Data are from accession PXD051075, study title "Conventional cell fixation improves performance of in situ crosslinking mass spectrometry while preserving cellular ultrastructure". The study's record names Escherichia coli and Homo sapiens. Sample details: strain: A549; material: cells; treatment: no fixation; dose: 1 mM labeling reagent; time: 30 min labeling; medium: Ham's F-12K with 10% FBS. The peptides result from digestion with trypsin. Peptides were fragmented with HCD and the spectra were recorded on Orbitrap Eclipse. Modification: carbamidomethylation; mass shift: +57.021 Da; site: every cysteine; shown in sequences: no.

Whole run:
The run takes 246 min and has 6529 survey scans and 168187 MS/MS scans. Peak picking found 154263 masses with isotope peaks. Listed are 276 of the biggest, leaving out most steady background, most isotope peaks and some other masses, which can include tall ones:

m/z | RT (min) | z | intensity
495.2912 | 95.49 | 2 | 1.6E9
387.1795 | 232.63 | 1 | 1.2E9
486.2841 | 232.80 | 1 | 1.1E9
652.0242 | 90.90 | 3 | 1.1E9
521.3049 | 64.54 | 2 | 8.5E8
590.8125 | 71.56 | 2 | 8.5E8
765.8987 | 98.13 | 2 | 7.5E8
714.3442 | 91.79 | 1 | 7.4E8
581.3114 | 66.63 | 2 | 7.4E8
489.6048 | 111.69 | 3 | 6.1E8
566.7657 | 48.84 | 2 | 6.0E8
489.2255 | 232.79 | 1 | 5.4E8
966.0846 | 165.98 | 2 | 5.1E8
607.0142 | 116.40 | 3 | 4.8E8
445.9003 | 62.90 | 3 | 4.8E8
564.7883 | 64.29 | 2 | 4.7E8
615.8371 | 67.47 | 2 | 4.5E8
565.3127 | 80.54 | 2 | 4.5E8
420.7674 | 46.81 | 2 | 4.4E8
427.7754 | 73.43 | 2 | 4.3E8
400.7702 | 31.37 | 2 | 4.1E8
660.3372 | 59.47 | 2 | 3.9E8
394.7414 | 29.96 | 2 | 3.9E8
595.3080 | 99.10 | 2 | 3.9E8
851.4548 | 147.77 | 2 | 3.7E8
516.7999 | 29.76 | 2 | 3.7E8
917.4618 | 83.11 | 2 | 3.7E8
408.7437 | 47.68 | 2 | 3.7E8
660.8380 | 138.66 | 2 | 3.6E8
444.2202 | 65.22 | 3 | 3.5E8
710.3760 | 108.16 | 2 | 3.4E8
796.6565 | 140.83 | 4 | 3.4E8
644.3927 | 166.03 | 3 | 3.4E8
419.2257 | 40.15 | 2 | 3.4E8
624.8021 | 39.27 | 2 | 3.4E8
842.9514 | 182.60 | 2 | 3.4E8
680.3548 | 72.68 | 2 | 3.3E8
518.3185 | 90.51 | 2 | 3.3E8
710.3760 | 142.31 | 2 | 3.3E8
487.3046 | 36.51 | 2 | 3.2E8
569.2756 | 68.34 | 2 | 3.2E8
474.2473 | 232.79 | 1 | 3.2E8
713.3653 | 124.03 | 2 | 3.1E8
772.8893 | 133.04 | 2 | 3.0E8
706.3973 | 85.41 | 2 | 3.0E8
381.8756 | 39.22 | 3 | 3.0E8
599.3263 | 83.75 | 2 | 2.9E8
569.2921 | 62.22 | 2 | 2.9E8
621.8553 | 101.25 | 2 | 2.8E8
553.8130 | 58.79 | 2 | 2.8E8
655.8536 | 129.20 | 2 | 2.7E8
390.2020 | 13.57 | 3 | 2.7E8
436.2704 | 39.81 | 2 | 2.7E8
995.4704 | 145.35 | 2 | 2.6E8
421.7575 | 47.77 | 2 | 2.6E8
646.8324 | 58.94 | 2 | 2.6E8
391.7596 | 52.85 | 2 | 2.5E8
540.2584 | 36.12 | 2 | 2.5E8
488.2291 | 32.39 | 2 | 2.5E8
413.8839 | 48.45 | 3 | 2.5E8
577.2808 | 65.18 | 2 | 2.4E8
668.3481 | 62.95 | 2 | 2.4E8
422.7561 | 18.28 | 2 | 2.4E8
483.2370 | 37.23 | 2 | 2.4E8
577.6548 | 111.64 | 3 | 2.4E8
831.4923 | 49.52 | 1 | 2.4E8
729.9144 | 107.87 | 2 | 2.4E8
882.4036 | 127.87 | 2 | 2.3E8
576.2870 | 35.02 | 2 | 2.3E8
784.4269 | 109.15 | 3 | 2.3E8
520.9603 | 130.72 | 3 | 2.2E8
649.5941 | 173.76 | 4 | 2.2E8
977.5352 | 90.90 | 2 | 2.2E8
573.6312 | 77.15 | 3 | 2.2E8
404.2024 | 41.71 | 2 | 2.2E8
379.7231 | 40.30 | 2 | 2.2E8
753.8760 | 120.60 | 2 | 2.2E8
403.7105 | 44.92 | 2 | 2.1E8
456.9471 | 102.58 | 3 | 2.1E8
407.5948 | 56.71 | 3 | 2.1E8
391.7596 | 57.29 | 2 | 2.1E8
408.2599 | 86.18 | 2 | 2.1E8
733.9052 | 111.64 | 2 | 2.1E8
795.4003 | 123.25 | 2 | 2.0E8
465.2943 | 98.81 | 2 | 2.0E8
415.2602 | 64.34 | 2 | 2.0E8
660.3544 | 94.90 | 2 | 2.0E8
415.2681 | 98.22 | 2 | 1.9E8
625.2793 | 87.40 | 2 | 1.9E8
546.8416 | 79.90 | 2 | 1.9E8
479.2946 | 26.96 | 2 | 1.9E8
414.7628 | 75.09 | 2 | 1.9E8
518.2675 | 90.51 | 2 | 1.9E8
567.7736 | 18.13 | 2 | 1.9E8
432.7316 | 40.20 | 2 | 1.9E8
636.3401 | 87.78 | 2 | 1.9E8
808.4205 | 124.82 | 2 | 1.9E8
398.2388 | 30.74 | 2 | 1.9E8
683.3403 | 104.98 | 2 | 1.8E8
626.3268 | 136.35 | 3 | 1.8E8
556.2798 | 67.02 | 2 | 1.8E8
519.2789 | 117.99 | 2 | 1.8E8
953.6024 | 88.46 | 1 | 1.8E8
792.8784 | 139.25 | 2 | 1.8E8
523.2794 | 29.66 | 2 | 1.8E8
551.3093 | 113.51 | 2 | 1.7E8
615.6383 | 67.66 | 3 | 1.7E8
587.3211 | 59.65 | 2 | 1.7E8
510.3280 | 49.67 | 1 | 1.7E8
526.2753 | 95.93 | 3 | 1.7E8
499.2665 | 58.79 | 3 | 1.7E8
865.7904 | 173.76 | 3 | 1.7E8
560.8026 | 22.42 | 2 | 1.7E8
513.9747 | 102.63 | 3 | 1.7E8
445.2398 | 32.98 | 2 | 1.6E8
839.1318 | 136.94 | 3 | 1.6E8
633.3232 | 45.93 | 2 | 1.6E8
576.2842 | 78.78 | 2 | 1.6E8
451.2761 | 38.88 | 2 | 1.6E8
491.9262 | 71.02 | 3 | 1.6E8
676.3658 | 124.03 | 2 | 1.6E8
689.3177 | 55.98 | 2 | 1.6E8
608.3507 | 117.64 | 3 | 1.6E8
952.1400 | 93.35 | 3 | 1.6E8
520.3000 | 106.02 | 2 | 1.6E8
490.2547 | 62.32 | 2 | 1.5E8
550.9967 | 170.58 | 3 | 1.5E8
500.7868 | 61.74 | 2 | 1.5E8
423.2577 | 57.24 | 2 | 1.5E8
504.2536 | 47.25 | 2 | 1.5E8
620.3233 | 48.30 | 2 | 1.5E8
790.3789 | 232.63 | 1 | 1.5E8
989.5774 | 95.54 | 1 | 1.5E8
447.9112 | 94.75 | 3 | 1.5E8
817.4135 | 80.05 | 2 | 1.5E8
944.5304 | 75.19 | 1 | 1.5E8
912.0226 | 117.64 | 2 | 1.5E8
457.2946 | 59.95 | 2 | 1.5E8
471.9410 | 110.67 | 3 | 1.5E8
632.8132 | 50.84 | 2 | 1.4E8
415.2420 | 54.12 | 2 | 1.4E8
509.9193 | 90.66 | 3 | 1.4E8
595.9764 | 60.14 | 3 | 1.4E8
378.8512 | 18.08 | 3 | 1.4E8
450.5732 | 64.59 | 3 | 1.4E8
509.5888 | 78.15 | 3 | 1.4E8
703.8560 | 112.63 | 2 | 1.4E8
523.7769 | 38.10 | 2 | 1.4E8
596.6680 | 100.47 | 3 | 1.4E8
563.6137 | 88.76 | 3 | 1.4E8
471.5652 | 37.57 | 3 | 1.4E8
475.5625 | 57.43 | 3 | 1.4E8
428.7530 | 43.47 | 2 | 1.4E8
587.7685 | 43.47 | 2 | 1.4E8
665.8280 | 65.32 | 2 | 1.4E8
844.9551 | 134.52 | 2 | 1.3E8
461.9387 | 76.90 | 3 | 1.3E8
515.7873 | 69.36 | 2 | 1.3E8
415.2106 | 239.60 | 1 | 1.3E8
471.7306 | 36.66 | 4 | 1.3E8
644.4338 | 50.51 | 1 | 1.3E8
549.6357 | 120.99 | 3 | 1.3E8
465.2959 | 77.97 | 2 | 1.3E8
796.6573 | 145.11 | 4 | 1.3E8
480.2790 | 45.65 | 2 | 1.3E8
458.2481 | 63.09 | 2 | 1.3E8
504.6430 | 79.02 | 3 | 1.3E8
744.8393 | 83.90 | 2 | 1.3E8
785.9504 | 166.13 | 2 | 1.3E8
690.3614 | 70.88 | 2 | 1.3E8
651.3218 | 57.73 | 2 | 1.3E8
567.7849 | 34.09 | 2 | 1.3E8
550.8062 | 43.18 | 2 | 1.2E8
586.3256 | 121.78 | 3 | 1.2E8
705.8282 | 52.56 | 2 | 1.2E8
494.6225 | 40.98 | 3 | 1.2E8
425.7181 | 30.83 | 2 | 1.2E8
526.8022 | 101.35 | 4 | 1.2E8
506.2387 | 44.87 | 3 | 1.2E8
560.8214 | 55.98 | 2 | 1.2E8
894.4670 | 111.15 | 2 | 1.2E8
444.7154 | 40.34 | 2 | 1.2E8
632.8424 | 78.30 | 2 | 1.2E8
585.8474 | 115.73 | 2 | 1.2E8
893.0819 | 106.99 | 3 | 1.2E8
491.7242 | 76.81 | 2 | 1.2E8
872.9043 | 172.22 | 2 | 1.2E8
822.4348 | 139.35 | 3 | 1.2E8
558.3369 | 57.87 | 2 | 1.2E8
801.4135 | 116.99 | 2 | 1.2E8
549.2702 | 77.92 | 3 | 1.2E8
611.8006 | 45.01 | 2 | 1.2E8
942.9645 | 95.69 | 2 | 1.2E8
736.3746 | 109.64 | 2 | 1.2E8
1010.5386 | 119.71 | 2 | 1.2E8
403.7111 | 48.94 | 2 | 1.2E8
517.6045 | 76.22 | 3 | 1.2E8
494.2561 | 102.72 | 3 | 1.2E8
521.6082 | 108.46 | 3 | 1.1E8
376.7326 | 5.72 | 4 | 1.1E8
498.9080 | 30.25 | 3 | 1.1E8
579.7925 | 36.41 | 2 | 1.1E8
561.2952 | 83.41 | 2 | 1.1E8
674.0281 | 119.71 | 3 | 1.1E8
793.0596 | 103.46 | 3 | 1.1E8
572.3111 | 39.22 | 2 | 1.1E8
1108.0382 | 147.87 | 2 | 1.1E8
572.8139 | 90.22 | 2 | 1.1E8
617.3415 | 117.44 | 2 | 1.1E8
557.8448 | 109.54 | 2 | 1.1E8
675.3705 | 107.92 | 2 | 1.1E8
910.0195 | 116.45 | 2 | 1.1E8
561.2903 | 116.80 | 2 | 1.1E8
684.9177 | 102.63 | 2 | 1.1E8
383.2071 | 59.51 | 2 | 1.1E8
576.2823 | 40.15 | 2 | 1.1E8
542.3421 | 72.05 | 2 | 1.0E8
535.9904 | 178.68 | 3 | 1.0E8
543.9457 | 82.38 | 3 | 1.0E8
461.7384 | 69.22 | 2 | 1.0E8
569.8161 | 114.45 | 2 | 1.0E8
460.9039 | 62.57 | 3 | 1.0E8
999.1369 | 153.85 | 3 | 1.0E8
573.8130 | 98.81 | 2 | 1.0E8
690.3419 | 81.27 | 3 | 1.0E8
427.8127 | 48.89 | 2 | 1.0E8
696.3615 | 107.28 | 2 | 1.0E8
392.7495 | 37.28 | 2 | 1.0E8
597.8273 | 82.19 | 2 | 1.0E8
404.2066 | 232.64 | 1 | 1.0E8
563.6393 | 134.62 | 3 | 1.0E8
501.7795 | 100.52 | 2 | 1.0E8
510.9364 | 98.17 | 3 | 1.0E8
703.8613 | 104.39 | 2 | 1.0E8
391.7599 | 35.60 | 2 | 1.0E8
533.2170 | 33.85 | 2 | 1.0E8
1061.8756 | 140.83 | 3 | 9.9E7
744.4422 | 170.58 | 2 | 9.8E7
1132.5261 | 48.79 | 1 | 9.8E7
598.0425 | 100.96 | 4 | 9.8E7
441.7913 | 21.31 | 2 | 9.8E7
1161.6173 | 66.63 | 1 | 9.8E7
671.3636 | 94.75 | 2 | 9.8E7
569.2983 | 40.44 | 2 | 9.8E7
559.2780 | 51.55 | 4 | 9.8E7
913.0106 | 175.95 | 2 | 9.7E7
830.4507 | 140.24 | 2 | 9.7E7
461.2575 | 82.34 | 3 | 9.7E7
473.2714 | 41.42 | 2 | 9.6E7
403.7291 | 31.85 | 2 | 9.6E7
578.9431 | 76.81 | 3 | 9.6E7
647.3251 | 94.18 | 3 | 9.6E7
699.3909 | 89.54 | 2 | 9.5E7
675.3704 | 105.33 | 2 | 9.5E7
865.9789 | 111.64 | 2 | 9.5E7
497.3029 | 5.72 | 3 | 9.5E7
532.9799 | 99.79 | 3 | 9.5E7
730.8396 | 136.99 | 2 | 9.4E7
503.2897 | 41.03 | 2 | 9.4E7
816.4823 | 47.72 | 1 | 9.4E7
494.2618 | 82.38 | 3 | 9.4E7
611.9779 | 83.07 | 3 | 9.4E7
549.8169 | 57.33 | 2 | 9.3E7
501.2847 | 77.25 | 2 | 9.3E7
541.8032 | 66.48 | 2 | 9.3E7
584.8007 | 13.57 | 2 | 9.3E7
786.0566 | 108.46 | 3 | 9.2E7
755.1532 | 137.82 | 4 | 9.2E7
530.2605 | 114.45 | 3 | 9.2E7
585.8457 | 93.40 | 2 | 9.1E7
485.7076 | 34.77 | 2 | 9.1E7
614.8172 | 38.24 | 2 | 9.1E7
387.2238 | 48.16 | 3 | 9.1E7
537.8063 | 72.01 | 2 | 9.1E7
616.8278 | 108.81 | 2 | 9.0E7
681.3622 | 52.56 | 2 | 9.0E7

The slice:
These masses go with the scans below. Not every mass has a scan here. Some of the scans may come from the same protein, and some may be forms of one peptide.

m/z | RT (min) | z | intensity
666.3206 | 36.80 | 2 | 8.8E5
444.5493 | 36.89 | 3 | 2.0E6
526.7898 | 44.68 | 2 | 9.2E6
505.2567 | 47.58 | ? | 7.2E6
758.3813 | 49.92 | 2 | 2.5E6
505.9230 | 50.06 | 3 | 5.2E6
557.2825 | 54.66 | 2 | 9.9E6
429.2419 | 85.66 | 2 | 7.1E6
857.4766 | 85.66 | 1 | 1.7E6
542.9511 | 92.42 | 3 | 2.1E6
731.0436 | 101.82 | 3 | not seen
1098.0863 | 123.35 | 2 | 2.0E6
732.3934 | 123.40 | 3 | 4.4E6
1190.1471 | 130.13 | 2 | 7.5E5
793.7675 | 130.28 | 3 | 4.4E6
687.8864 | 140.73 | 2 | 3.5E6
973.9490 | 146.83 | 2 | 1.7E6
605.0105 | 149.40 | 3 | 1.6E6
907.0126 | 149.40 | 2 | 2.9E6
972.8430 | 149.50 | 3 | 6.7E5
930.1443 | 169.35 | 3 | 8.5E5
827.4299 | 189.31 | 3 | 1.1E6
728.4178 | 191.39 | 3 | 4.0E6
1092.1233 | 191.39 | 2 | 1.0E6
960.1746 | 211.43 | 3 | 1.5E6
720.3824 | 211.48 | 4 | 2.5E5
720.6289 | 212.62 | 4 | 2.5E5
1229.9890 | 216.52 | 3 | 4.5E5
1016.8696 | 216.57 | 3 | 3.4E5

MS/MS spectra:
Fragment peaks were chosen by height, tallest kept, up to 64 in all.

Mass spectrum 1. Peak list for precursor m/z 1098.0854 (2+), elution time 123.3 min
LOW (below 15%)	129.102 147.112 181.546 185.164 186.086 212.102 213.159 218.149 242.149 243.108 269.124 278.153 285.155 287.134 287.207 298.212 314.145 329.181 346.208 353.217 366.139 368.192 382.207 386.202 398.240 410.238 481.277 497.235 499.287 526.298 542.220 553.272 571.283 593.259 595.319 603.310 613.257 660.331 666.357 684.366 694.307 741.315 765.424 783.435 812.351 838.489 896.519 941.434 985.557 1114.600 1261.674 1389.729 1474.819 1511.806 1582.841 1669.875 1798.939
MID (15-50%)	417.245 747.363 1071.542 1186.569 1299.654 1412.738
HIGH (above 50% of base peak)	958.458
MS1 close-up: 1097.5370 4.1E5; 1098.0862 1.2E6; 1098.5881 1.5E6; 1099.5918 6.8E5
Fragment matches:
m/z 147.112: y1
m/z 218.149: y2
m/z 346.208: y3
m/z 417.245: y4
m/z 603.310: y6
m/z 660.331: y7
m/z 747.363: y8
m/z 958.458: y10
m/z 1071.542: y11
m/z 1186.569: y12
m/z 1299.654: y13
m/z 1412.738: y14
m/z 1511.806: y15
m/z 1582.841: y16
m/z 1669.875: y17
m/z 213.159: b2
m/z 398.240: b4
m/z 526.298: b6
m/z 684.366: b8
m/z 783.435: b9
m/z 896.519: b10
m/z 129.102: y1-H2O
m/z 329.181: y3-NH3
m/z 941.434: y10-NH3
m/z 595.319: b7-H2O
m/z 666.357: b8-H2O
m/z 765.424: b9-H2O
m/z 185.164: a2
m/z 186.086: internal-GQ
m/z 212.102: internal-PN
m/z 243.108: internal-GQG
m/z 285.155: internal-VGQ
m/z 287.134: internal-GASA
m/z 314.145: internal-GQGA
m/z 542.220: internal-PNSGGE
Possible sequences: {"LVGQGASAVLLDLPNSGGEAQAK": "99%"}

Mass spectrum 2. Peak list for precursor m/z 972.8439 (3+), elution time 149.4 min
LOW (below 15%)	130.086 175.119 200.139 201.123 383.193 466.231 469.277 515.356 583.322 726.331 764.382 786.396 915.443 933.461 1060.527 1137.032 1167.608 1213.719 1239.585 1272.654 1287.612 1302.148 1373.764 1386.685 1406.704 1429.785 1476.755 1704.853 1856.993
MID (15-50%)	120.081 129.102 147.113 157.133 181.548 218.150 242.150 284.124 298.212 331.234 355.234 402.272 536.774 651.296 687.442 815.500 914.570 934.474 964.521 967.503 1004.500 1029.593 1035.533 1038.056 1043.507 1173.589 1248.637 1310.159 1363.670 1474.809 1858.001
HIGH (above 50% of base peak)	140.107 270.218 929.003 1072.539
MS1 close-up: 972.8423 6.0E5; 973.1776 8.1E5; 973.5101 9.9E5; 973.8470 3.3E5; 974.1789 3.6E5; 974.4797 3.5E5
Fragment matches:
m/z 147.113: y1
m/z 218.150: y2
m/z 331.234: y3
m/z 402.272: y4
m/z 515.356: y5
m/z 687.442: y7
m/z 815.500: y8
m/z 914.570: y9
m/z 1029.593: y10
m/z 1373.764: y13
m/z 1474.809: y14
m/z 1856.993: y18
m/z 929.003: y18^2
m/z 964.521: y19^2
m/z 1038.056: y20^2
m/z 1167.608: y22^2
m/z 1310.159: y25^2
m/z 298.212: b2
m/z 355.234: b3
m/z 469.277: b4
m/z 583.322: b5
m/z 1060.527: b9
m/z 129.102: y1-H2O
m/z 130.086: y1-NH3
m/z 200.139: y2-H2O
m/z 201.123: y2-NH3
m/z 1272.654: y24-H2O^2
m/z 726.331: b6-NH3
m/z 1043.507: b9-NH3
m/z 157.133: a1
m/z 270.218: a2
m/z 284.124: internal-PAD
m/z 383.193: internal-PADV
m/z 120.081: imm. F
m/z 1858.001: y18+i
Possible sequences: {"K(prop)LGNNCVFAPADVTSEKDVQTALALAK": "90%"}

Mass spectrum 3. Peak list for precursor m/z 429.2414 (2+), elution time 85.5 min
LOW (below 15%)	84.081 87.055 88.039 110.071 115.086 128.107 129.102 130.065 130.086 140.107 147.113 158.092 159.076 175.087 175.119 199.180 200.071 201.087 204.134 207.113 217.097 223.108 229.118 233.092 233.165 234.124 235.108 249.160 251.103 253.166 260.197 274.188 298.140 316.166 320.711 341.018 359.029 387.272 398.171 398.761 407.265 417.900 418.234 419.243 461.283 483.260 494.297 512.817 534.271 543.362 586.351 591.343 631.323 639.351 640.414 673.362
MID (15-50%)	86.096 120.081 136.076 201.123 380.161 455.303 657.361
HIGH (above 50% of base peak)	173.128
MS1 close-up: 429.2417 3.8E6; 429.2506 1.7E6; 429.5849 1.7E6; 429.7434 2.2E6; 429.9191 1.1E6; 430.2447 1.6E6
Fragment matches:
m/z 147.113: y1
m/z 260.197: y2
m/z 407.265: y3
m/z 494.297: y4
m/z 657.361: y5
m/z 201.123: b2
m/z 129.102: y1-H2O
m/z 130.086: y1-NH3
m/z 639.351: y5-H2O
m/z 173.128: a2
m/z 207.113: internal-SF-CO
m/z 217.097: internal-SF-H2O
m/z 223.108: internal-YS-CO
m/z 233.092: internal-YS-H2O
m/z 235.108: internal-SF
m/z 251.103: internal-YS
m/z 380.161: internal-YSF-H2O
m/z 398.171: internal-YSF
m/z 84.081: imm. K-NH3
m/z 86.096: imm. L/I
m/z 120.081: imm. F
m/z 136.076: imm. Y
Possible sequences: {"SLYSFIK": "99%"}

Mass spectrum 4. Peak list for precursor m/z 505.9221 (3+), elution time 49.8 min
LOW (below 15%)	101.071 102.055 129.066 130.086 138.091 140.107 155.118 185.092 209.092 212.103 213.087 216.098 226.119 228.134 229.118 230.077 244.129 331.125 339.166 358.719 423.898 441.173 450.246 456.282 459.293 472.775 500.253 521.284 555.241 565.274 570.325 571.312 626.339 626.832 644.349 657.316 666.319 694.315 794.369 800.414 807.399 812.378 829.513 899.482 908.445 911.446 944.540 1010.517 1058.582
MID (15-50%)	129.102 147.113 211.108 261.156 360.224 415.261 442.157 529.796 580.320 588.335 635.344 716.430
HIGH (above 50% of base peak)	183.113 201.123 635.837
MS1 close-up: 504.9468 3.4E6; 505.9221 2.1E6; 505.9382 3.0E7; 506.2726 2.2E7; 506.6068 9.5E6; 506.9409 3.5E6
Fragment matches:
m/z 450.246: y3
m/z 565.274: y4
m/z 694.315: y5
m/z 807.399: y6
m/z 908.445: y7
m/z 666.319: y11^2
m/z 657.316: y11-H2O^2
m/z 101.071: imm. Q
m/z 102.055: imm. E
Possible sequences: {"K(prop)GQTHTLEDFQR": "35%"}

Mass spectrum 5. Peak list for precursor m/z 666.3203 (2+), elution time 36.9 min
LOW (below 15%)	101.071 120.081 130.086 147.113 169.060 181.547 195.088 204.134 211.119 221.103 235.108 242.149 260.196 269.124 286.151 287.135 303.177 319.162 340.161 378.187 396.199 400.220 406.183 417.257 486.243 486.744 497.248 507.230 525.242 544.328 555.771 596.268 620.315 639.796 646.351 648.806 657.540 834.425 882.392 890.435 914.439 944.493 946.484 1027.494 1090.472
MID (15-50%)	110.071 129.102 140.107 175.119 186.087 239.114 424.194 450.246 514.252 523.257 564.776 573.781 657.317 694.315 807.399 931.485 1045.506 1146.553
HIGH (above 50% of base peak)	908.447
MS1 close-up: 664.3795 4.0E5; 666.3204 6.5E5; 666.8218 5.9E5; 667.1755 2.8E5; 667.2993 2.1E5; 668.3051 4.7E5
Fragment matches:
m/z 175.119: y1
m/z 303.177: y2
m/z 450.246: y3
m/z 694.315: y5
m/z 807.399: y6
m/z 908.447: y7
m/z 1045.506: y8
m/z 523.257: y8^2
m/z 1146.553: y9
m/z 573.781: y9^2
m/z 186.087: b2
m/z 287.135: b3
m/z 424.194: b4
m/z 525.242: b5
m/z 882.392: b8
m/z 286.151: y2-NH3
m/z 890.435: y7-H2O
m/z 1027.494: y8-H2O
m/z 514.252: y8-H2O^2
m/z 564.776: y9-H2O^2
m/z 169.060: b2-NH3
m/z 269.124: b3-H2O
m/z 406.183: b4-H2O
m/z 507.230: b5-H2O
m/z 620.315: b6-H2O
m/z 396.199: a4
m/z 497.248: a5
m/z 657.317: precursor-H2O^2
m/z 211.119: internal-TH-CO
m/z 221.103: internal-TH-H2O
m/z 239.114: internal-TH
m/z 340.161: internal-THT
m/z 101.071: imm. Q
m/z 110.071: imm. H
m/z 120.081: imm. F
Possible sequences: {"GQTHTLEDFQR": "99%"}

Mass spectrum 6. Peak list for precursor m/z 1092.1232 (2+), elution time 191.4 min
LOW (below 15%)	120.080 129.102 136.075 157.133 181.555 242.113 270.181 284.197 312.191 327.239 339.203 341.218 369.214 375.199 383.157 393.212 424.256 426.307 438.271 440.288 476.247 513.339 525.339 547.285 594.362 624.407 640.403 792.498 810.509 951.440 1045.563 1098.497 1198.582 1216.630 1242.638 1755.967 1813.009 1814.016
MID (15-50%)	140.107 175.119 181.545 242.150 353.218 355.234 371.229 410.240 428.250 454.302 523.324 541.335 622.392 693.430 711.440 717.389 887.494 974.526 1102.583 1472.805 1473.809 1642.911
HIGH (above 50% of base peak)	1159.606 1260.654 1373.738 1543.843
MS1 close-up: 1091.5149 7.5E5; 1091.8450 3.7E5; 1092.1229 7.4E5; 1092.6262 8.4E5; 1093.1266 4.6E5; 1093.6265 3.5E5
Fragment matches:
m/z 175.119: y1
m/z 375.199: y3
m/z 476.247: y4
m/z 547.285: y5
m/z 717.389: y7
m/z 887.494: y9
m/z 974.526: y10
m/z 1045.563: y11
m/z 1102.583: y12
m/z 1159.606: y13
m/z 1260.654: y14
m/z 1373.738: y15
m/z 1472.805: y16
m/z 1543.843: y17
m/z 1642.911: y18
m/z 1813.009: y20
m/z 371.229: b3
m/z 428.250: b4
m/z 541.335: b5
m/z 640.403: b6
m/z 711.440: b7
m/z 810.509: b8
m/z 1242.638: y14-H2O
m/z 353.218: b3-H2O
m/z 410.240: b4-H2O
m/z 523.324: b5-H2O
m/z 622.392: b6-H2O
m/z 693.430: b7-H2O
m/z 792.498: b8-H2O
m/z 513.339: a5
m/z 242.150: internal-K(prop)G
m/z 270.181: internal-GLV
m/z 284.197: internal-VK(prop)
m/z 341.218: internal-VK(prop)G
m/z 355.234: internal-K(prop)GL
m/z 454.302: internal-VK(prop)GL
m/z 1473.809: y16+i
m/z 1814.016: y20+i
Possible sequences: {"SVK(prop)GLVAVITGGASGLGLATAER": "90%"}

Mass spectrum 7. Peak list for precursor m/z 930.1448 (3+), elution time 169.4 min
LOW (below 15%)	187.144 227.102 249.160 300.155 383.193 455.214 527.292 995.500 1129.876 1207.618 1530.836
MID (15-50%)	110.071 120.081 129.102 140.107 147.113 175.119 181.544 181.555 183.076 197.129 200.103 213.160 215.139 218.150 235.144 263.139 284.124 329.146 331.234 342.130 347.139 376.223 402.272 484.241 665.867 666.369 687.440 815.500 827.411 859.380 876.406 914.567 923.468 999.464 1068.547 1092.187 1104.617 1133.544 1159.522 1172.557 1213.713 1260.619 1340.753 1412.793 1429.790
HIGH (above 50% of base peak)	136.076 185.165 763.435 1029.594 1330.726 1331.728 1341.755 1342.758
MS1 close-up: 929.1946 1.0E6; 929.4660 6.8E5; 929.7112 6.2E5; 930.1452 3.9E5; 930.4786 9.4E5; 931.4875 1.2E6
Against scan 2, this peptide measures about 128.10 Da lighter. Shared peaks include that scan's y1, y2, y3, y4, y7, y8, y9 and y10.
Fragment matches:
m/z 147.113: y1
m/z 218.150: y2
m/z 331.234: y3
m/z 402.272: y4
m/z 687.440: y7
m/z 815.500: y8
m/z 914.567: y9
m/z 1029.594: y10
m/z 1213.713: y11
m/z 1342.758: y12
m/z 1429.790: y13
m/z 1530.836: y14
m/z 876.406: b8
m/z 1159.522: b11
m/z 129.102: y1-H2O
m/z 859.380: b8-NH3
m/z 284.124: internal-PAD
m/z 383.193: internal-PADV
m/z 484.241: internal-PADVT
m/z 120.081: imm. F
Possible sequences: {"LGNNCVFAPADVTSEK(prop)DVQTALALAK": "90%"}

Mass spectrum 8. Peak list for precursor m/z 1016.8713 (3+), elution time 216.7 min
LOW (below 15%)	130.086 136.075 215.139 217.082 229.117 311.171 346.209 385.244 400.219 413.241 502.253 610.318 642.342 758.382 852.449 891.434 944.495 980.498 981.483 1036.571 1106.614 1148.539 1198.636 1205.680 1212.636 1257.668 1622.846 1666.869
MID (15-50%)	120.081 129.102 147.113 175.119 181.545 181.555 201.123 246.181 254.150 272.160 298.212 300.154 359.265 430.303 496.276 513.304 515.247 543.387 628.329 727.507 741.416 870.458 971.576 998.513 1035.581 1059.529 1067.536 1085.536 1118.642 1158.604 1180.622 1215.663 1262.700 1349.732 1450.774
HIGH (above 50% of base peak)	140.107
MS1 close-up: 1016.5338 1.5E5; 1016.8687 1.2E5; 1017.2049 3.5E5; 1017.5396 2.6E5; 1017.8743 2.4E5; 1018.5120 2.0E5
Fragment matches:
m/z 147.113: y1
m/z 246.181: y2
m/z 359.265: y3
m/z 430.303: y4
m/z 543.387: y5
m/z 727.507: y7
m/z 971.576: y9
m/z 1118.642: y10
m/z 1205.680: y11
m/z 1262.700: y12
m/z 1349.732: y13
m/z 1450.774: y14
m/z 1666.869: y16
m/z 201.123: b2
m/z 513.304: b4
m/z 628.329: b5
m/z 741.416: b6
m/z 870.458: b7
m/z 998.513: b8
m/z 1085.536: b9
m/z 1198.636: b10
m/z 129.102: y1-H2O
m/z 130.086: y1-NH3
m/z 311.171: b3-H2O
m/z 496.276: b4-NH3
m/z 610.318: b5-H2O
m/z 852.449: b7-H2O
m/z 980.498: b8-H2O
m/z 981.483: b8-NH3
m/z 1067.536: b9-H2O
m/z 1180.622: b10-H2O
m/z 217.082: internal-SE
m/z 229.117: internal-DI
m/z 254.150: internal-K(prop)S-H2O
m/z 272.160: internal-K(prop)S
m/z 298.212: internal-IK(prop)
m/z 300.154: internal-K(prop)D
m/z 385.244: internal-SIK(prop)
m/z 400.219: internal-SQK(prop)
m/z 413.241: internal-K(prop)DI
m/z 502.253: internal-K(prop)SET
m/z 515.247: internal-SQK(prop)D
m/z 120.081: imm. F
Possible sequences: {"ISQK(prop)DIEQSIK(prop)SETSGSFEDALLAIVK": "90%"}

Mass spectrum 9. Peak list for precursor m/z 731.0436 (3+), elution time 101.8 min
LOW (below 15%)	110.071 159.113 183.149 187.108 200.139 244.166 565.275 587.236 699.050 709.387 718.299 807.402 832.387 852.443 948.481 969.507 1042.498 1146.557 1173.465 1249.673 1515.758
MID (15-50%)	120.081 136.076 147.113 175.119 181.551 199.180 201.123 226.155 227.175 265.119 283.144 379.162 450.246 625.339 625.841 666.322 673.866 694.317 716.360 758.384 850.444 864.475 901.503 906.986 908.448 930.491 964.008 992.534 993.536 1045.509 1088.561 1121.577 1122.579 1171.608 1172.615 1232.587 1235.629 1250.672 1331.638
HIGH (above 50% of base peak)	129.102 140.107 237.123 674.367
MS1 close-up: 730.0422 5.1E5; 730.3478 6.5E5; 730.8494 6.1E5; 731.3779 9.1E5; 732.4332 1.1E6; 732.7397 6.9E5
Compared with scan 5, this peptide measures about 859.48 Da heavier. The peaks in common include that scan's y1, y3, y5, y6, y7, y8 and y9.
Fragment matches:
m/z 175.119: y1
m/z 450.246: y3
m/z 565.275: y4
m/z 283.144: y4^2
m/z 694.317: y5
m/z 807.402: y6
m/z 908.448: y7
m/z 1045.509: y8
m/z 1146.557: y9
m/z 1331.638: y11
m/z 666.322: y11^2
m/z 1515.758: y12
m/z 758.384: y12^2
m/z 850.444: y13^2
m/z 906.986: y14^2
m/z 964.008: y15^2
m/z 265.119: b2
m/z 379.162: b3
m/z 237.123: a2
m/z 110.071: imm. H
m/z 120.081: imm. F
m/z 136.076: imm. Y
Possible sequences: {"TYNLK(prop)K(prop)GQTHTLEDFQR": "90%"}

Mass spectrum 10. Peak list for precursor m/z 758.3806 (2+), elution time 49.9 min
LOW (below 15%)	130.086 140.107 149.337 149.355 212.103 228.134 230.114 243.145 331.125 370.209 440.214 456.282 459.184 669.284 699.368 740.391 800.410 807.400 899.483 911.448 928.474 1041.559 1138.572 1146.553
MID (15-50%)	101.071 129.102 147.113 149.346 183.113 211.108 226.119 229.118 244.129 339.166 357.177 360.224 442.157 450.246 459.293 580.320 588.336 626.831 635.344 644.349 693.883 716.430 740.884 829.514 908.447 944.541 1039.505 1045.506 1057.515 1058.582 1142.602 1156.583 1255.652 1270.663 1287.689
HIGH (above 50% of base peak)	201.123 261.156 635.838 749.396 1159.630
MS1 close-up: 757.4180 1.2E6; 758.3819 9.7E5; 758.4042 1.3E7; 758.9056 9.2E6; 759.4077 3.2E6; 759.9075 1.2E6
Fragment matches:
m/z 450.246: y3
m/z 807.400: y6
m/z 908.447: y7
m/z 1045.506: y8
m/z 1146.553: y9
m/z 370.209: b3
m/z 101.071: imm. Q
Possible sequences: {"K(prop)GQTHTLEDFQR": "35%"}

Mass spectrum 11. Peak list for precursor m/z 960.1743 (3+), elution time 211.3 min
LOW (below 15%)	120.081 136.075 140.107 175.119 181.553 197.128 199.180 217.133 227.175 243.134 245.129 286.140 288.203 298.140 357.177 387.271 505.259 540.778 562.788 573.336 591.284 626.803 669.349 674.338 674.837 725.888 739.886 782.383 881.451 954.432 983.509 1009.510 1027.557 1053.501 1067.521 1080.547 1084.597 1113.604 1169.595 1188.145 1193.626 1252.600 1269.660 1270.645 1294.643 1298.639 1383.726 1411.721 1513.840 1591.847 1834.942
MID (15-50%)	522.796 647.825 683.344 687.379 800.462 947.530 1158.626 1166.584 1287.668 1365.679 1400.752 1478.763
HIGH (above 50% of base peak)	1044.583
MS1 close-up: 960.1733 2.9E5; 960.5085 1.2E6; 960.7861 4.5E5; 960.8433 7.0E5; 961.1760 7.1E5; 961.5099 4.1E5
Fragment matches:
m/z 175.119: y1
m/z 288.203: y2
m/z 387.271: y3
m/z 573.336: y5
m/z 687.379: y6
m/z 800.462: y7
m/z 947.530: y8
m/z 1044.583: y9
m/z 522.796: y9^2
m/z 1158.626: y10
m/z 1287.668: y11
m/z 1400.752: y12
m/z 1513.840: y13
m/z 286.140: b3
m/z 954.432: b9
m/z 1067.521: b10
m/z 1166.584: b11
m/z 1294.643: b12
m/z 647.825: b12^2
m/z 1365.679: b13
m/z 683.344: b13^2
m/z 1478.763: b14
m/z 739.886: b14^2
m/z 1591.847: b15
m/z 1834.942: b17
m/z 1027.557: y9-NH3
m/z 1269.660: y11-H2O
m/z 1270.645: y11-NH3
m/z 1383.726: y12-NH3
m/z 674.338: b13-H2O^2
m/z 674.837: b13-NH3^2
m/z 199.180: internal-II-CO
m/z 217.133: internal-PF-CO
m/z 227.175: internal-II
m/z 243.134: internal-IE
m/z 245.129: internal-PF
m/z 298.140: internal-PAE
m/z 357.177: internal-IEN
m/z 120.081: imm. F
m/z 136.075: imm. Y
Possible sequences: {"LGDPAEYAHLVQAIIENPFLNGEVIR": "99%"}

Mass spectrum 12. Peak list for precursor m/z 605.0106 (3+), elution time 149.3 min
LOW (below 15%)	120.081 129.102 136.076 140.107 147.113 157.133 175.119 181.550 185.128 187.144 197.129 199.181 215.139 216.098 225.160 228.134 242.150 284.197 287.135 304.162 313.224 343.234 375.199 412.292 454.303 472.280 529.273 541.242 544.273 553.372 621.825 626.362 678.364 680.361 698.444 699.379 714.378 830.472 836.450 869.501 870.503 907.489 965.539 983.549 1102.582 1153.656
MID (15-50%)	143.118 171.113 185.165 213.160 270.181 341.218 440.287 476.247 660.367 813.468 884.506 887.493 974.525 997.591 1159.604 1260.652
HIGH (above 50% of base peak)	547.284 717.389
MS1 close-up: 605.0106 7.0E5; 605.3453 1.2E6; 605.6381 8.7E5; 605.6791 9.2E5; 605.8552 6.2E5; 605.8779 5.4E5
Compared with scan 6, the neutral mass is about 370.22 Da lighter. Recurring here: that scan's y4, y5, y7, y9, y10, y12, y13 and y14. Moved by the same mass: scan 6's b5 to 171.113 (b2 here), b6 to 270.181 (b3 here), b7 to 341.218 (b4 here), b8 to 440.287 (b5 here).
Fragment matches:
m/z 175.119: y1
m/z 304.162: y2
m/z 375.199: y3
m/z 476.247: y4
m/z 547.284: y5
m/z 660.367: y6
m/z 717.389: y7
m/z 830.472: y8
m/z 887.493: y9
m/z 974.525: y10
m/z 1102.582: y12
m/z 1159.604: y13
m/z 1260.652: y14
m/z 171.113: b2
m/z 270.181: b3
m/z 341.218: b4
m/z 440.287: b5
m/z 553.372: b6
m/z 983.549: b12
m/z 1153.656: b14
m/z 287.135: y2-NH3
m/z 529.273: y5-H2O
m/z 699.379: y7-H2O
m/z 621.825: y14-H2O^2
m/z 678.364: y15-H2O^2
m/z 965.539: b12-H2O
m/z 143.118: a2
m/z 313.224: a4
m/z 412.292: a5
m/z 157.133: internal-LA-CO
m/z 185.128: internal-LA
m/z 187.144: internal-IT-CO
m/z 197.129: internal-IT-H2O
m/z 215.139: internal-IT
m/z 216.098: internal-TGG
m/z 228.134: internal-GLG
m/z 242.150: internal-GLA
m/z 284.197: internal-LVA
Possible sequences: {"GLVAVITGGASGLGLATAER": "99%"}
Likely also present: LVLADLLEPVK/2 at m/z 605.38, with y1 147.113, b2 213.160, y3 343.234, y4 472.280, y6 698.444, y7 813.468, y8 884.506, y9 997.591

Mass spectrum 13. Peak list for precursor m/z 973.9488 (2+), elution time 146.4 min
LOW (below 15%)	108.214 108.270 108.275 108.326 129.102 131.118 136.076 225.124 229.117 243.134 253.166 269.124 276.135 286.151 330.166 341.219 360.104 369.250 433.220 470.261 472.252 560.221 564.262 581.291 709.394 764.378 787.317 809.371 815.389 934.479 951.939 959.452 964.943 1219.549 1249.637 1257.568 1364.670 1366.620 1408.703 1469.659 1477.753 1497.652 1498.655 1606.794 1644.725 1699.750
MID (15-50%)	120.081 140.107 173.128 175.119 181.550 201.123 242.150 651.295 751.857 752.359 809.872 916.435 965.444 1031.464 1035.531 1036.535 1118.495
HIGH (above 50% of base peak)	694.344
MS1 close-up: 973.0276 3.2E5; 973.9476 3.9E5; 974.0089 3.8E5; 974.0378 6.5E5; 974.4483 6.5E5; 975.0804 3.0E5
Fragment matches:
m/z 175.119: y1
m/z 581.291: y4
m/z 815.389: y6
m/z 1118.495: y9
m/z 694.344: y11^2
m/z 751.857: y12^2
m/z 809.371: y13^2
m/z 201.123: b2
m/z 330.166: b3
m/z 560.221: b5
m/z 916.435: b8
m/z 1031.464: b9
m/z 1219.549: b11
m/z 1366.620: b12
m/z 1497.652: b13
m/z 1644.725: b14
m/z 286.151: y2-NH3
m/z 433.220: y3-NH3
m/z 564.262: y4-NH3
m/z 1257.568: y10-NH3
m/z 173.128: a2
m/z 1469.659: a13
m/z 964.943: precursor-H2O^2
m/z 965.444: precursor-NH3^2
m/z 225.124: internal-LE-H2O
m/z 229.117: internal-DI
m/z 243.134: internal-LE
m/z 276.135: internal-FQ
m/z 360.104: internal-EDD
m/z 472.252: internal-DIRS
m/z 120.081: imm. F
m/z 752.359: y12^2+i
m/z 809.872: y13^2+i
m/z 1498.655: b13+i
Possible sequences: {"SLEDDIRSDTSFMFQR": "99%"}
Likely also present: LQVELDNVTGLLSQSDSK/2 at m/z 973.51, with b2 242.150, b3 341.219, b4 470.261, y6 651.295, y7 764.378, y9 934.479, y10 1035.531

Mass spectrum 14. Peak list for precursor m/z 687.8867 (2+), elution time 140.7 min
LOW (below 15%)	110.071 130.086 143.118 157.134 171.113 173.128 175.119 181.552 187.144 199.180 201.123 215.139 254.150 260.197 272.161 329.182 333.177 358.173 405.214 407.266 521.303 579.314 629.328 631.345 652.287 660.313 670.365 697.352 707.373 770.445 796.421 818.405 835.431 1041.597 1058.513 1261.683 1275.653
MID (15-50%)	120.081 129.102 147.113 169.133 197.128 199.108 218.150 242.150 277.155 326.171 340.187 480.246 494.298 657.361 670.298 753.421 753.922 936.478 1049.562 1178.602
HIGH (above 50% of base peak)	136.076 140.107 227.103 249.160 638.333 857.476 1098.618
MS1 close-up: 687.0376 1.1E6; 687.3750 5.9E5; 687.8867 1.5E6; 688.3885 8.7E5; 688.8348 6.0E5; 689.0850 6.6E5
Against scan 3, this peptide measures about 517.29 Da heavier. The peaks in common include scan 3's y1, y2, y3, y4 and y5.
Fragment matches:
m/z 147.113: y1
m/z 260.197: y2
m/z 407.266: y3
m/z 494.298: y4
m/z 657.361: y5
m/z 329.182: y5^2
m/z 770.445: y6
m/z 857.476: y7
m/z 1041.597: y8
m/z 521.303: y8^2
m/z 1098.618: y9
m/z 1261.683: y10
m/z 631.345: y10^2
m/z 277.155: b2
m/z 129.102: y1-H2O
m/z 130.086: y1-NH3
m/z 753.421: y6-NH3
m/z 249.160: a2
m/z 173.128: internal-SL-CO
m/z 201.123: internal-SL
m/z 242.150: internal-GK(prop)
m/z 254.150: internal-K(prop)S-H2O
m/z 272.161: internal-K(prop)S
m/z 405.214: internal-YGK(prop)
m/z 120.081: imm. F
m/z 136.076: imm. Y
Possible sequences: {"LYGK(prop)SLYSFIK": "90%"}

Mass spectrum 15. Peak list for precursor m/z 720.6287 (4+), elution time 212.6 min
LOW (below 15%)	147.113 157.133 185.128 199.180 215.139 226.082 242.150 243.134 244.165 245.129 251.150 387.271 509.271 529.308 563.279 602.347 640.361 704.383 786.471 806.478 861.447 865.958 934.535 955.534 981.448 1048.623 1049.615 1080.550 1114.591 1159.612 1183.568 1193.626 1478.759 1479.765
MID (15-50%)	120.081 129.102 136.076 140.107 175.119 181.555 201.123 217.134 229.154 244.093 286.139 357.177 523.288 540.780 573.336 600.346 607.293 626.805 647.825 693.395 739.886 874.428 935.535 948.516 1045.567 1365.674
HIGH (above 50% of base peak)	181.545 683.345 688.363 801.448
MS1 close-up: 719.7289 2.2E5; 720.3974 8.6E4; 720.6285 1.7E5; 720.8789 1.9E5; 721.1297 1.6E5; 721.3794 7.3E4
Relative to scan 11, the neutral mass is about 0.98 Da heavier. Shared peaks include scan 11's b12^2, b13, b13^2, b14, b14^2, y1, y3 and y5. Shifted by that mass, divided by the ion's charge: scan 11's y6 to 688.363, y7 to 801.448, y8 to 948.516, y9 to 1045.567, y9^2 to 523.288.
Fragment matches:
m/z 175.119: y1
m/z 387.271: y3
m/z 573.336: y5
m/z 688.363: y6
m/z 801.448: y7
m/z 948.516: y8
m/z 1045.567: y9
m/z 523.288: y9^2
m/z 1159.612: y10
m/z 286.139: b3
m/z 647.825: b12^2
m/z 1365.674: b13
m/z 683.345: b13^2
m/z 1478.759: b14
m/z 739.886: b14^2
m/z 157.133: internal-AI-CO
m/z 185.128: internal-AI
m/z 215.139: internal-IE-CO
m/z 217.134: internal-PF-CO
m/z 226.082: internal-EN-H2O
m/z 243.134: internal-IE
m/z 244.093: internal-EN
m/z 245.129: internal-PF
m/z 251.150: internal-HL
m/z 357.177: internal-IEN
m/z 120.081: imm. F
m/z 136.076: imm. Y
m/z 1479.765: b14+i
Possible sequences: {"LGDPAEYAHLVQAIIENPFLN(deam)GEVIR": "90%"}

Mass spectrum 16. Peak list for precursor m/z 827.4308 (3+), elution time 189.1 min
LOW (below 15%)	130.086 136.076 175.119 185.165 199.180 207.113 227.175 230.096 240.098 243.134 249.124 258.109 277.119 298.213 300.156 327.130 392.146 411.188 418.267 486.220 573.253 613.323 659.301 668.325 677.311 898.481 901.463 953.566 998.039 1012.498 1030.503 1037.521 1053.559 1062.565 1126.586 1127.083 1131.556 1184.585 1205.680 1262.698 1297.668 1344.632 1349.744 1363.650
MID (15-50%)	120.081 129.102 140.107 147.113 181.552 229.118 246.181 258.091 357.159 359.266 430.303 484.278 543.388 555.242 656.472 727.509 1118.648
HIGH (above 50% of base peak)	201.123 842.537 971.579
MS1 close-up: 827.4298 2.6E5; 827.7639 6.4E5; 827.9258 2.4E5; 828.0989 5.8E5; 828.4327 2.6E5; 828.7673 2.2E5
Relative to scan 8, this peptide measures about 568.32 Da lighter. The peaks in common include scan 8's y4, y5, y7, y9, y10, y11, y12 and y13.
Fragment matches:
m/z 147.113: y1
m/z 246.181: y2
m/z 359.266: y3
m/z 430.303: y4
m/z 543.388: y5
m/z 656.472: y6
m/z 727.509: y7
m/z 842.537: y8
m/z 971.579: y9
m/z 1118.648: y10
m/z 1205.680: y11
m/z 1262.698: y12
m/z 1349.744: y13
m/z 998.039: y19^2
m/z 1126.586: y21^2
m/z 229.118: b2
m/z 486.220: b4
m/z 573.253: b5
m/z 901.463: b8
m/z 1030.503: b9
m/z 1131.556: b10
m/z 129.102: y1-H2O
m/z 130.086: y1-NH3
m/z 953.566: y9-H2O
m/z 1053.559: y20-NH3^2
m/z 555.242: b5-H2O
m/z 668.325: b6-H2O
m/z 1012.498: b9-H2O
m/z 1344.632: b13-H2O
m/z 201.123: a2
m/z 199.180: internal-LL-CO
m/z 227.175: internal-LL
m/z 240.098: internal-EQ-H2O
m/z 243.134: internal-IE
m/z 249.124: internal-FE-CO
m/z 258.109: internal-EQ
m/z 277.119: internal-FE
m/z 298.213: internal-ALL
m/z 300.156: internal-DAL
m/z 392.146: internal-FED
m/z 120.081: imm. F
m/z 1127.083: y21^2+i
Possible sequences: {"DIEQSIKSETSGSFEDALLAIVK": "99%"}

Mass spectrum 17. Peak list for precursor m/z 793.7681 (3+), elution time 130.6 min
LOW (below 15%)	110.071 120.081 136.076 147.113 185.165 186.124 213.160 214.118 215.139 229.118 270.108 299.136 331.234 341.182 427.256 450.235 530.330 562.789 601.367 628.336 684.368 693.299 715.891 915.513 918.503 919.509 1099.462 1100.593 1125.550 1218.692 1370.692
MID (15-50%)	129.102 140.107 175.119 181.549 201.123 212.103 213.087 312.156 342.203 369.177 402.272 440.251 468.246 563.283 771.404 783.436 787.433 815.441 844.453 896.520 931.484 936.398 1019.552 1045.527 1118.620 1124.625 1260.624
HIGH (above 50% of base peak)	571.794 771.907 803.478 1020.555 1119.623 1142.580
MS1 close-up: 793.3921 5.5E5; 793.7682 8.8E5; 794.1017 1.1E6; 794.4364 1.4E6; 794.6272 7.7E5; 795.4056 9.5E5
Against scan 1, this peptide measures about 184.13 Da heavier. The peaks in common include scan 1's b2, b8, b9, b10 and y1. Moved by the same mass: scan 1's y2 to 402.272 (y3 here), y3 to 530.330 (y4 here), y4 to 601.367 (y5 here), y6 to 787.433 (y7 here), y7 to 844.453 (y8 here).
Fragment matches:
m/z 147.113: y1
m/z 331.234: y2
m/z 402.272: y3
m/z 530.330: y4
m/z 601.367: y5
m/z 787.433: y7
m/z 844.453: y8
m/z 931.484: y9
m/z 1045.527: y10
m/z 1142.580: y11
m/z 571.794: y11^2
m/z 628.336: y12^2
m/z 1370.692: y13
m/z 213.160: b2
m/z 684.368: b8
m/z 783.436: b9
m/z 896.520: b10
m/z 1124.625: b12
m/z 129.102: y1-H2O
m/z 1125.550: y11-NH3
m/z 562.789: y11-H2O^2
m/z 563.283: y11-NH3^2
m/z 918.503: y18-H2O^2
m/z 185.165: a2
m/z 299.136: internal-PNS
m/z 342.203: internal-LLD
Possible sequences: {"LVGQGASAVLLDLPNSGGEAQAK(prop)K": "90%"}

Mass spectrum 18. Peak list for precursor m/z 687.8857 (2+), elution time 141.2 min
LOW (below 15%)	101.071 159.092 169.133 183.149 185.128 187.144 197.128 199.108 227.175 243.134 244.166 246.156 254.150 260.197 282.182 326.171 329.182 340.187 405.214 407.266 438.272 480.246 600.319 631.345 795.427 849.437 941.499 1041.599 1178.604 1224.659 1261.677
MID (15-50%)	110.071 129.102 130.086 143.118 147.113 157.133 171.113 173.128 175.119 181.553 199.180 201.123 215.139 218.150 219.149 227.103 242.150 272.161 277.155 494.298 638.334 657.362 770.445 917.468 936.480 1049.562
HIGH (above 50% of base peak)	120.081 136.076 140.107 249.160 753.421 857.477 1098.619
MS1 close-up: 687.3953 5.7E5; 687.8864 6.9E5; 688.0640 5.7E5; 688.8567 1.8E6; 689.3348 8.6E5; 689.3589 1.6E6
Same precursor as scan 14. Shared peaks include that scan's y5, y5^2, y6, y7, y8, y9, y10 and y10^2.
Fragment matches:
m/z 147.113: y1
m/z 260.197: y2
m/z 407.266: y3
m/z 494.298: y4
m/z 657.362: y5
m/z 329.182: y5^2
m/z 770.445: y6
m/z 857.477: y7
m/z 1041.599: y8
m/z 1098.619: y9
m/z 1261.677: y10
m/z 631.345: y10^2
m/z 277.155: b2
m/z 129.102: y1-H2O
m/z 130.086: y1-NH3
m/z 753.421: y6-NH3
m/z 249.160: a2
m/z 173.128: internal-SL-CO
m/z 201.123: internal-SL
m/z 242.150: internal-GK(prop)
m/z 244.166: internal-K(prop)S-CO
m/z 254.150: internal-K(prop)S-H2O
m/z 272.161: internal-K(prop)S
m/z 405.214: internal-YGK(prop)
m/z 120.081: imm. F
m/z 136.076: imm. Y
Possible sequences: {"LYGK(prop)SLYSFIK": "90%"}

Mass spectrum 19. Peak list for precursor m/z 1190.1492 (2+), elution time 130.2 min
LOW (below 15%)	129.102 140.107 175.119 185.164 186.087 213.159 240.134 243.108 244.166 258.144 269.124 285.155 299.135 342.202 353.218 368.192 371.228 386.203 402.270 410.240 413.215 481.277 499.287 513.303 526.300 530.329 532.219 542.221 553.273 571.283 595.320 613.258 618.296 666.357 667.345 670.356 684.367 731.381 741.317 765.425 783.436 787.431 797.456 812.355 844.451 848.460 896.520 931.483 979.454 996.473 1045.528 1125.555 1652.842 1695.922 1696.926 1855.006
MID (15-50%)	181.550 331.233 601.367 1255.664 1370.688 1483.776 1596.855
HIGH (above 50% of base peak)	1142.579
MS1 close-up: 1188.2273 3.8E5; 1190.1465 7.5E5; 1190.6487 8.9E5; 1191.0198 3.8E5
Same neutral mass as scan 17, at another charge and at about the same time. The peaks in common include scan 17's y4, y5, y7, y8, y9, y10, y11 and y13.
Fragment matches:
m/z 331.233: y2
m/z 402.270: y3
m/z 530.329: y4
m/z 601.367: y5
m/z 787.431: y7
m/z 844.451: y8
m/z 931.483: y9
m/z 1045.528: y10
m/z 1142.579: y11
m/z 1255.664: y12
m/z 1370.688: y13
m/z 1483.776: y14
m/z 1596.855: y15
m/z 1695.922: y16
m/z 848.460: y16^2
m/z 213.159: b2
m/z 526.300: b6
m/z 684.367: b8
m/z 783.436: b9
m/z 896.520: b10
m/z 129.102: y1-H2O
m/z 513.303: y4-NH3
m/z 1125.555: y11-NH3
m/z 595.320: b7-H2O
m/z 666.357: b8-H2O
m/z 667.345: b8-NH3
m/z 765.425: b9-H2O
m/z 185.164: a2
m/z 186.087: internal-GQ
m/z 240.134: internal-SAV-H2O
m/z 243.108: internal-GQG
m/z 258.144: internal-SAV
m/z 285.155: internal-VGQ
m/z 299.135: internal-PNS
m/z 342.202: internal-LLD
m/z 371.228: internal-SAVL
m/z 542.221: internal-PNSGGE
m/z 1696.926: y16+i
Possible sequences: {"LVGQGASAVLLDLPNSGGEAQAK(prop)K": "90%"}

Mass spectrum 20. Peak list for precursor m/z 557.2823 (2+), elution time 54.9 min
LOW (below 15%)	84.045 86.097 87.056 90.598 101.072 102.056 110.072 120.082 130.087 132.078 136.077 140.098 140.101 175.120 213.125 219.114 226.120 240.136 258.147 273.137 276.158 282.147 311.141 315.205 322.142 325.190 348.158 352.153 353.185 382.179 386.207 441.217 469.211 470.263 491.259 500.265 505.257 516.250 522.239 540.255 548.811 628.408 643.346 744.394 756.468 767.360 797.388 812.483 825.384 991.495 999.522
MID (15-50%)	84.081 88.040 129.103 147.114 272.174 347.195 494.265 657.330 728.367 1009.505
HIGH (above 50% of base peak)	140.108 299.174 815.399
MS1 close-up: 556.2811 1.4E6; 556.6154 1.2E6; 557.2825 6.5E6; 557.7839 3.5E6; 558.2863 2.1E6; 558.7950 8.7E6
Fragment matches:
m/z 147.114: y1
m/z 276.158: y2
m/z 347.195: y3
m/z 494.265: y4
m/z 657.330: y5
m/z 728.367: y6
m/z 815.399: y7
m/z 999.522: y8
m/z 500.265: y8^2
m/z 299.174: b2
m/z 386.207: b3
m/z 129.103: y1-H2O
m/z 130.087: y1-NH3
m/z 258.147: y2-H2O
m/z 797.388: y7-H2O
m/z 491.259: y8-H2O^2
m/z 282.147: b2-NH3
m/z 87.056: a1
m/z 219.114: internal-FA
m/z 311.141: internal-YF
m/z 322.142: internal-SAY
m/z 348.158: internal-FAE
m/z 382.179: internal-AYF
m/z 469.211: internal-SAYF
m/z 84.045: imm. E-H2O
m/z 84.081: imm. K-NH3
m/z 102.056: imm. E
m/z 120.082: imm. F
m/z 136.077: imm. Y
Possible sequences: {"NK(prop)SAYFAEK": "90%"}

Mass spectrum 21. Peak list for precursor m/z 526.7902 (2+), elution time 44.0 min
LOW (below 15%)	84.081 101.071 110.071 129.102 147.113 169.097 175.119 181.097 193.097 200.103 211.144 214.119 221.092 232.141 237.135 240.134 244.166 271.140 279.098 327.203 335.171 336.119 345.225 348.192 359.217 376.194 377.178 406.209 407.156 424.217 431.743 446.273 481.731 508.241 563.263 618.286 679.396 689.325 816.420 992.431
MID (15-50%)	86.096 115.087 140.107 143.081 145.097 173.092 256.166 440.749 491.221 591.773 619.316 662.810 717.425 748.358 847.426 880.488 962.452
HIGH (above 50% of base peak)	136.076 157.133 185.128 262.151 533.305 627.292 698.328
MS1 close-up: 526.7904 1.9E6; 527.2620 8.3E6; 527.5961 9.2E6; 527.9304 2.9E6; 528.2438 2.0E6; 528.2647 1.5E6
Fragment matches:
m/z 175.119: y1
m/z 232.141: y2
m/z 345.225: y3
m/z 446.273: y4
m/z 533.305: y5
m/z 717.425: y6
m/z 359.217: y6^2
m/z 880.488: y7
m/z 440.749: y7^2
m/z 173.092: b2
m/z 431.743: y7-H2O^2
m/z 145.097: a2
m/z 86.096: imm. L/I
m/z 136.076: imm. Y
Possible sequences: {"TAYK(prop)STIGR": "90%"}

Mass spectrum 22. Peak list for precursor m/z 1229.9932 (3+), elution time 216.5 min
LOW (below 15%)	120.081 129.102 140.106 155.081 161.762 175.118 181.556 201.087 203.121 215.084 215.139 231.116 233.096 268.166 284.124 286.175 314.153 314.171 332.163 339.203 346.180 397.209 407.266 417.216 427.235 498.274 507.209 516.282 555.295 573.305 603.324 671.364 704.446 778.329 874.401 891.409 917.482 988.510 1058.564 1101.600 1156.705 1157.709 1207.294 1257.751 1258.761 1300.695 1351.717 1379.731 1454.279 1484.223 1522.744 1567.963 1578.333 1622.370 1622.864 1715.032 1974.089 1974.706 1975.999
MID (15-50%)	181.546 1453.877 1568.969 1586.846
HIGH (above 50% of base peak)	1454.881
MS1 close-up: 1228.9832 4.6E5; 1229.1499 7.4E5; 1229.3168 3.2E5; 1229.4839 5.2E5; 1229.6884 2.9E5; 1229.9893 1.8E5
Fragment matches:
m/z 175.118: y1
m/z 603.324: y5
m/z 917.482: y8
m/z 988.510: y9
m/z 1101.600: y10
m/z 1522.744: y13
m/z 1975.999: y17
m/z 1300.695: y23^2
m/z 1379.731: y25^2
m/z 1586.846: y29^2
m/z 1622.370: y30^2
m/z 231.116: b2
m/z 332.163: b3
m/z 516.282: b5
m/z 1578.333: y29-NH3^2
m/z 314.153: b3-H2O
m/z 427.235: b4-H2O
m/z 498.274: b5-H2O
m/z 203.121: a2
m/z 268.166: internal-PGL
m/z 286.175: internal-TIA
m/z 339.203: internal-IAPG
m/z 346.180: internal-MTI
m/z 417.216: internal-MTIA
m/z 573.305: internal-PGLFGT
m/z 120.081: imm. F
Possible sequences: {"VMTIAPGLFGTPLLTSLPEKVCNFLASQVPFPSR": "85%"}

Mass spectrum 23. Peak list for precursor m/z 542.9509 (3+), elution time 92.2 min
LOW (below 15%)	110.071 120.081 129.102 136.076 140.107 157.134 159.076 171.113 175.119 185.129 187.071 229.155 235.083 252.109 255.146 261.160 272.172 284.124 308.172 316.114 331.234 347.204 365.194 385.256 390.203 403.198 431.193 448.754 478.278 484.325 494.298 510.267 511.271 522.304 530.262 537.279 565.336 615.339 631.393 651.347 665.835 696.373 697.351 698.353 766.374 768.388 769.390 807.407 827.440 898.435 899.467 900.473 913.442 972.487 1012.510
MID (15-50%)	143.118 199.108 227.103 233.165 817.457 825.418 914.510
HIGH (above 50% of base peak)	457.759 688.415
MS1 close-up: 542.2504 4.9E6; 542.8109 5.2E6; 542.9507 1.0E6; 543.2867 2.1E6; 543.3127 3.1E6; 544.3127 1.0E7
Fragment matches:
m/z 175.119: y1
m/z 522.304: y3
m/z 651.347: y4
m/z 766.374: y5
m/z 913.442: y6
m/z 1012.510: y7
m/z 252.109: b2
m/z 365.194: b3
m/z 478.278: b4
m/z 615.339: b5
m/z 308.172: b5^2
m/z 235.083: b2-NH3
m/z 537.279: precursor-NH3^3
m/z 110.071: imm. H
m/z 120.081: imm. F
m/z 136.076: imm. Y
Possible sequences: {"NHLLHVFDEYK(prop)R": "75%"}

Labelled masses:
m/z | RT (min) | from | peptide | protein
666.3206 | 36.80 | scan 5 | GQTHTLEDFQR | HSD17B10
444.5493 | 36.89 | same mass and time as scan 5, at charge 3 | GQTHTLEDFQR | HSD17B10
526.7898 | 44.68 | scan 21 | TAYK(prop)STIGR | ANXA4
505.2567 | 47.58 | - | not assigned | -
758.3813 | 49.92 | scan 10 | K(prop)GQTHTLEDFQR (only a guess) | HSD17B10, if the peptide is right
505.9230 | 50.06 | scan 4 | K(prop)GQTHTLEDFQR (only a guess) | HSD17B10, if the peptide is right
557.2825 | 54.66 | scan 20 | NK(prop)SAYFAEK | ANXA4
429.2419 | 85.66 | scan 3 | SLYSFIK | ANXA4
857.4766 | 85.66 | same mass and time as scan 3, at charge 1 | SLYSFIK | ANXA4
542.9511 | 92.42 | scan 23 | NHLLHVFDEYK(prop)R (uncertain) | ANXA4, if the peptide is right
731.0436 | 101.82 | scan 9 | TYNLK(prop)K(prop)GQTHTLEDFQR | HSD17B10
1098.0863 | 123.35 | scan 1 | LVGQGASAVLLDLPNSGGEAQAK | HSD17B10
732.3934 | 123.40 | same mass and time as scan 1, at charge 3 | LVGQGASAVLLDLPNSGGEAQAK | HSD17B10
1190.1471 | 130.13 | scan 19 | LVGQGASAVLLDLPNSGGEAQAK(prop)K | HSD17B10
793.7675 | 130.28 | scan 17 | LVGQGASAVLLDLPNSGGEAQAK(prop)K | HSD17B10
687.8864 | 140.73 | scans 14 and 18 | LYGK(prop)SLYSFIK | ANXA4
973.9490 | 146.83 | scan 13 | SLEDDIRSDTSFMFQR | ANXA4
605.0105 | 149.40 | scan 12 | GLVAVITGGASGLGLATAER | HSD17B10
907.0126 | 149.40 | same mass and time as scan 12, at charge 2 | GLVAVITGGASGLGLATAER | HSD17B10
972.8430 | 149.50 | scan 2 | K(prop)LGNNCVFAPADVTSEKDVQTALALAK | HSD17B10
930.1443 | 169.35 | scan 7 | LGNNCVFAPADVTSEK(prop)DVQTALALAK | HSD17B10
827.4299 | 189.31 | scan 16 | DIEQSIKSETSGSFEDALLAIVK | ANXA4
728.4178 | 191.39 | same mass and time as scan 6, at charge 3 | SVK(prop)GLVAVITGGASGLGLATAER | HSD17B10
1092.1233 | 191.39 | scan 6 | SVK(prop)GLVAVITGGASGLGLATAER | HSD17B10
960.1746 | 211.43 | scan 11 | LGDPAEYAHLVQAIIENPFLNGEVIR | HSD17B10
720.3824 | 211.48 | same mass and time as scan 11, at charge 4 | LGDPAEYAHLVQAIIENPFLNGEVIR | HSD17B10
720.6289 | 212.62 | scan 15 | LGDPAEYAHLVQAIIENPFLN(deam)GEVIR | HSD17B10
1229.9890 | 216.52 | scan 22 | VMTIAPGLFGTPLLTSLPEKVCNFLASQVPFPSR | HSD17B10
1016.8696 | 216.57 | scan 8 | ISQK(prop)DIEQSIK(prop)SETSGSFEDALLAIVK | ANXA4

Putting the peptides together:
- Scans 1, 2, 5, 6, 7, 9, 11, 12, 15, 17, 19 and 22: 10 peptides of 3-hydroxyacyl-CoA dehydrogenase type-2 (HSD17B10, Q99714). These scans cover residues 7-79, 100-116 and 193-252 of its 261 residues. Scans 4 and 10 may belong here too.
- Scans 3, 8, 13, 14, 16, 18, 20 and 21: 7 peptides of Annexin A4 (ANXA4, P09525). These scans cover residues 54-62, 135-150, 215-241, 245-253 and 290-300 of its 319 residues. Scan 23 may belong here too.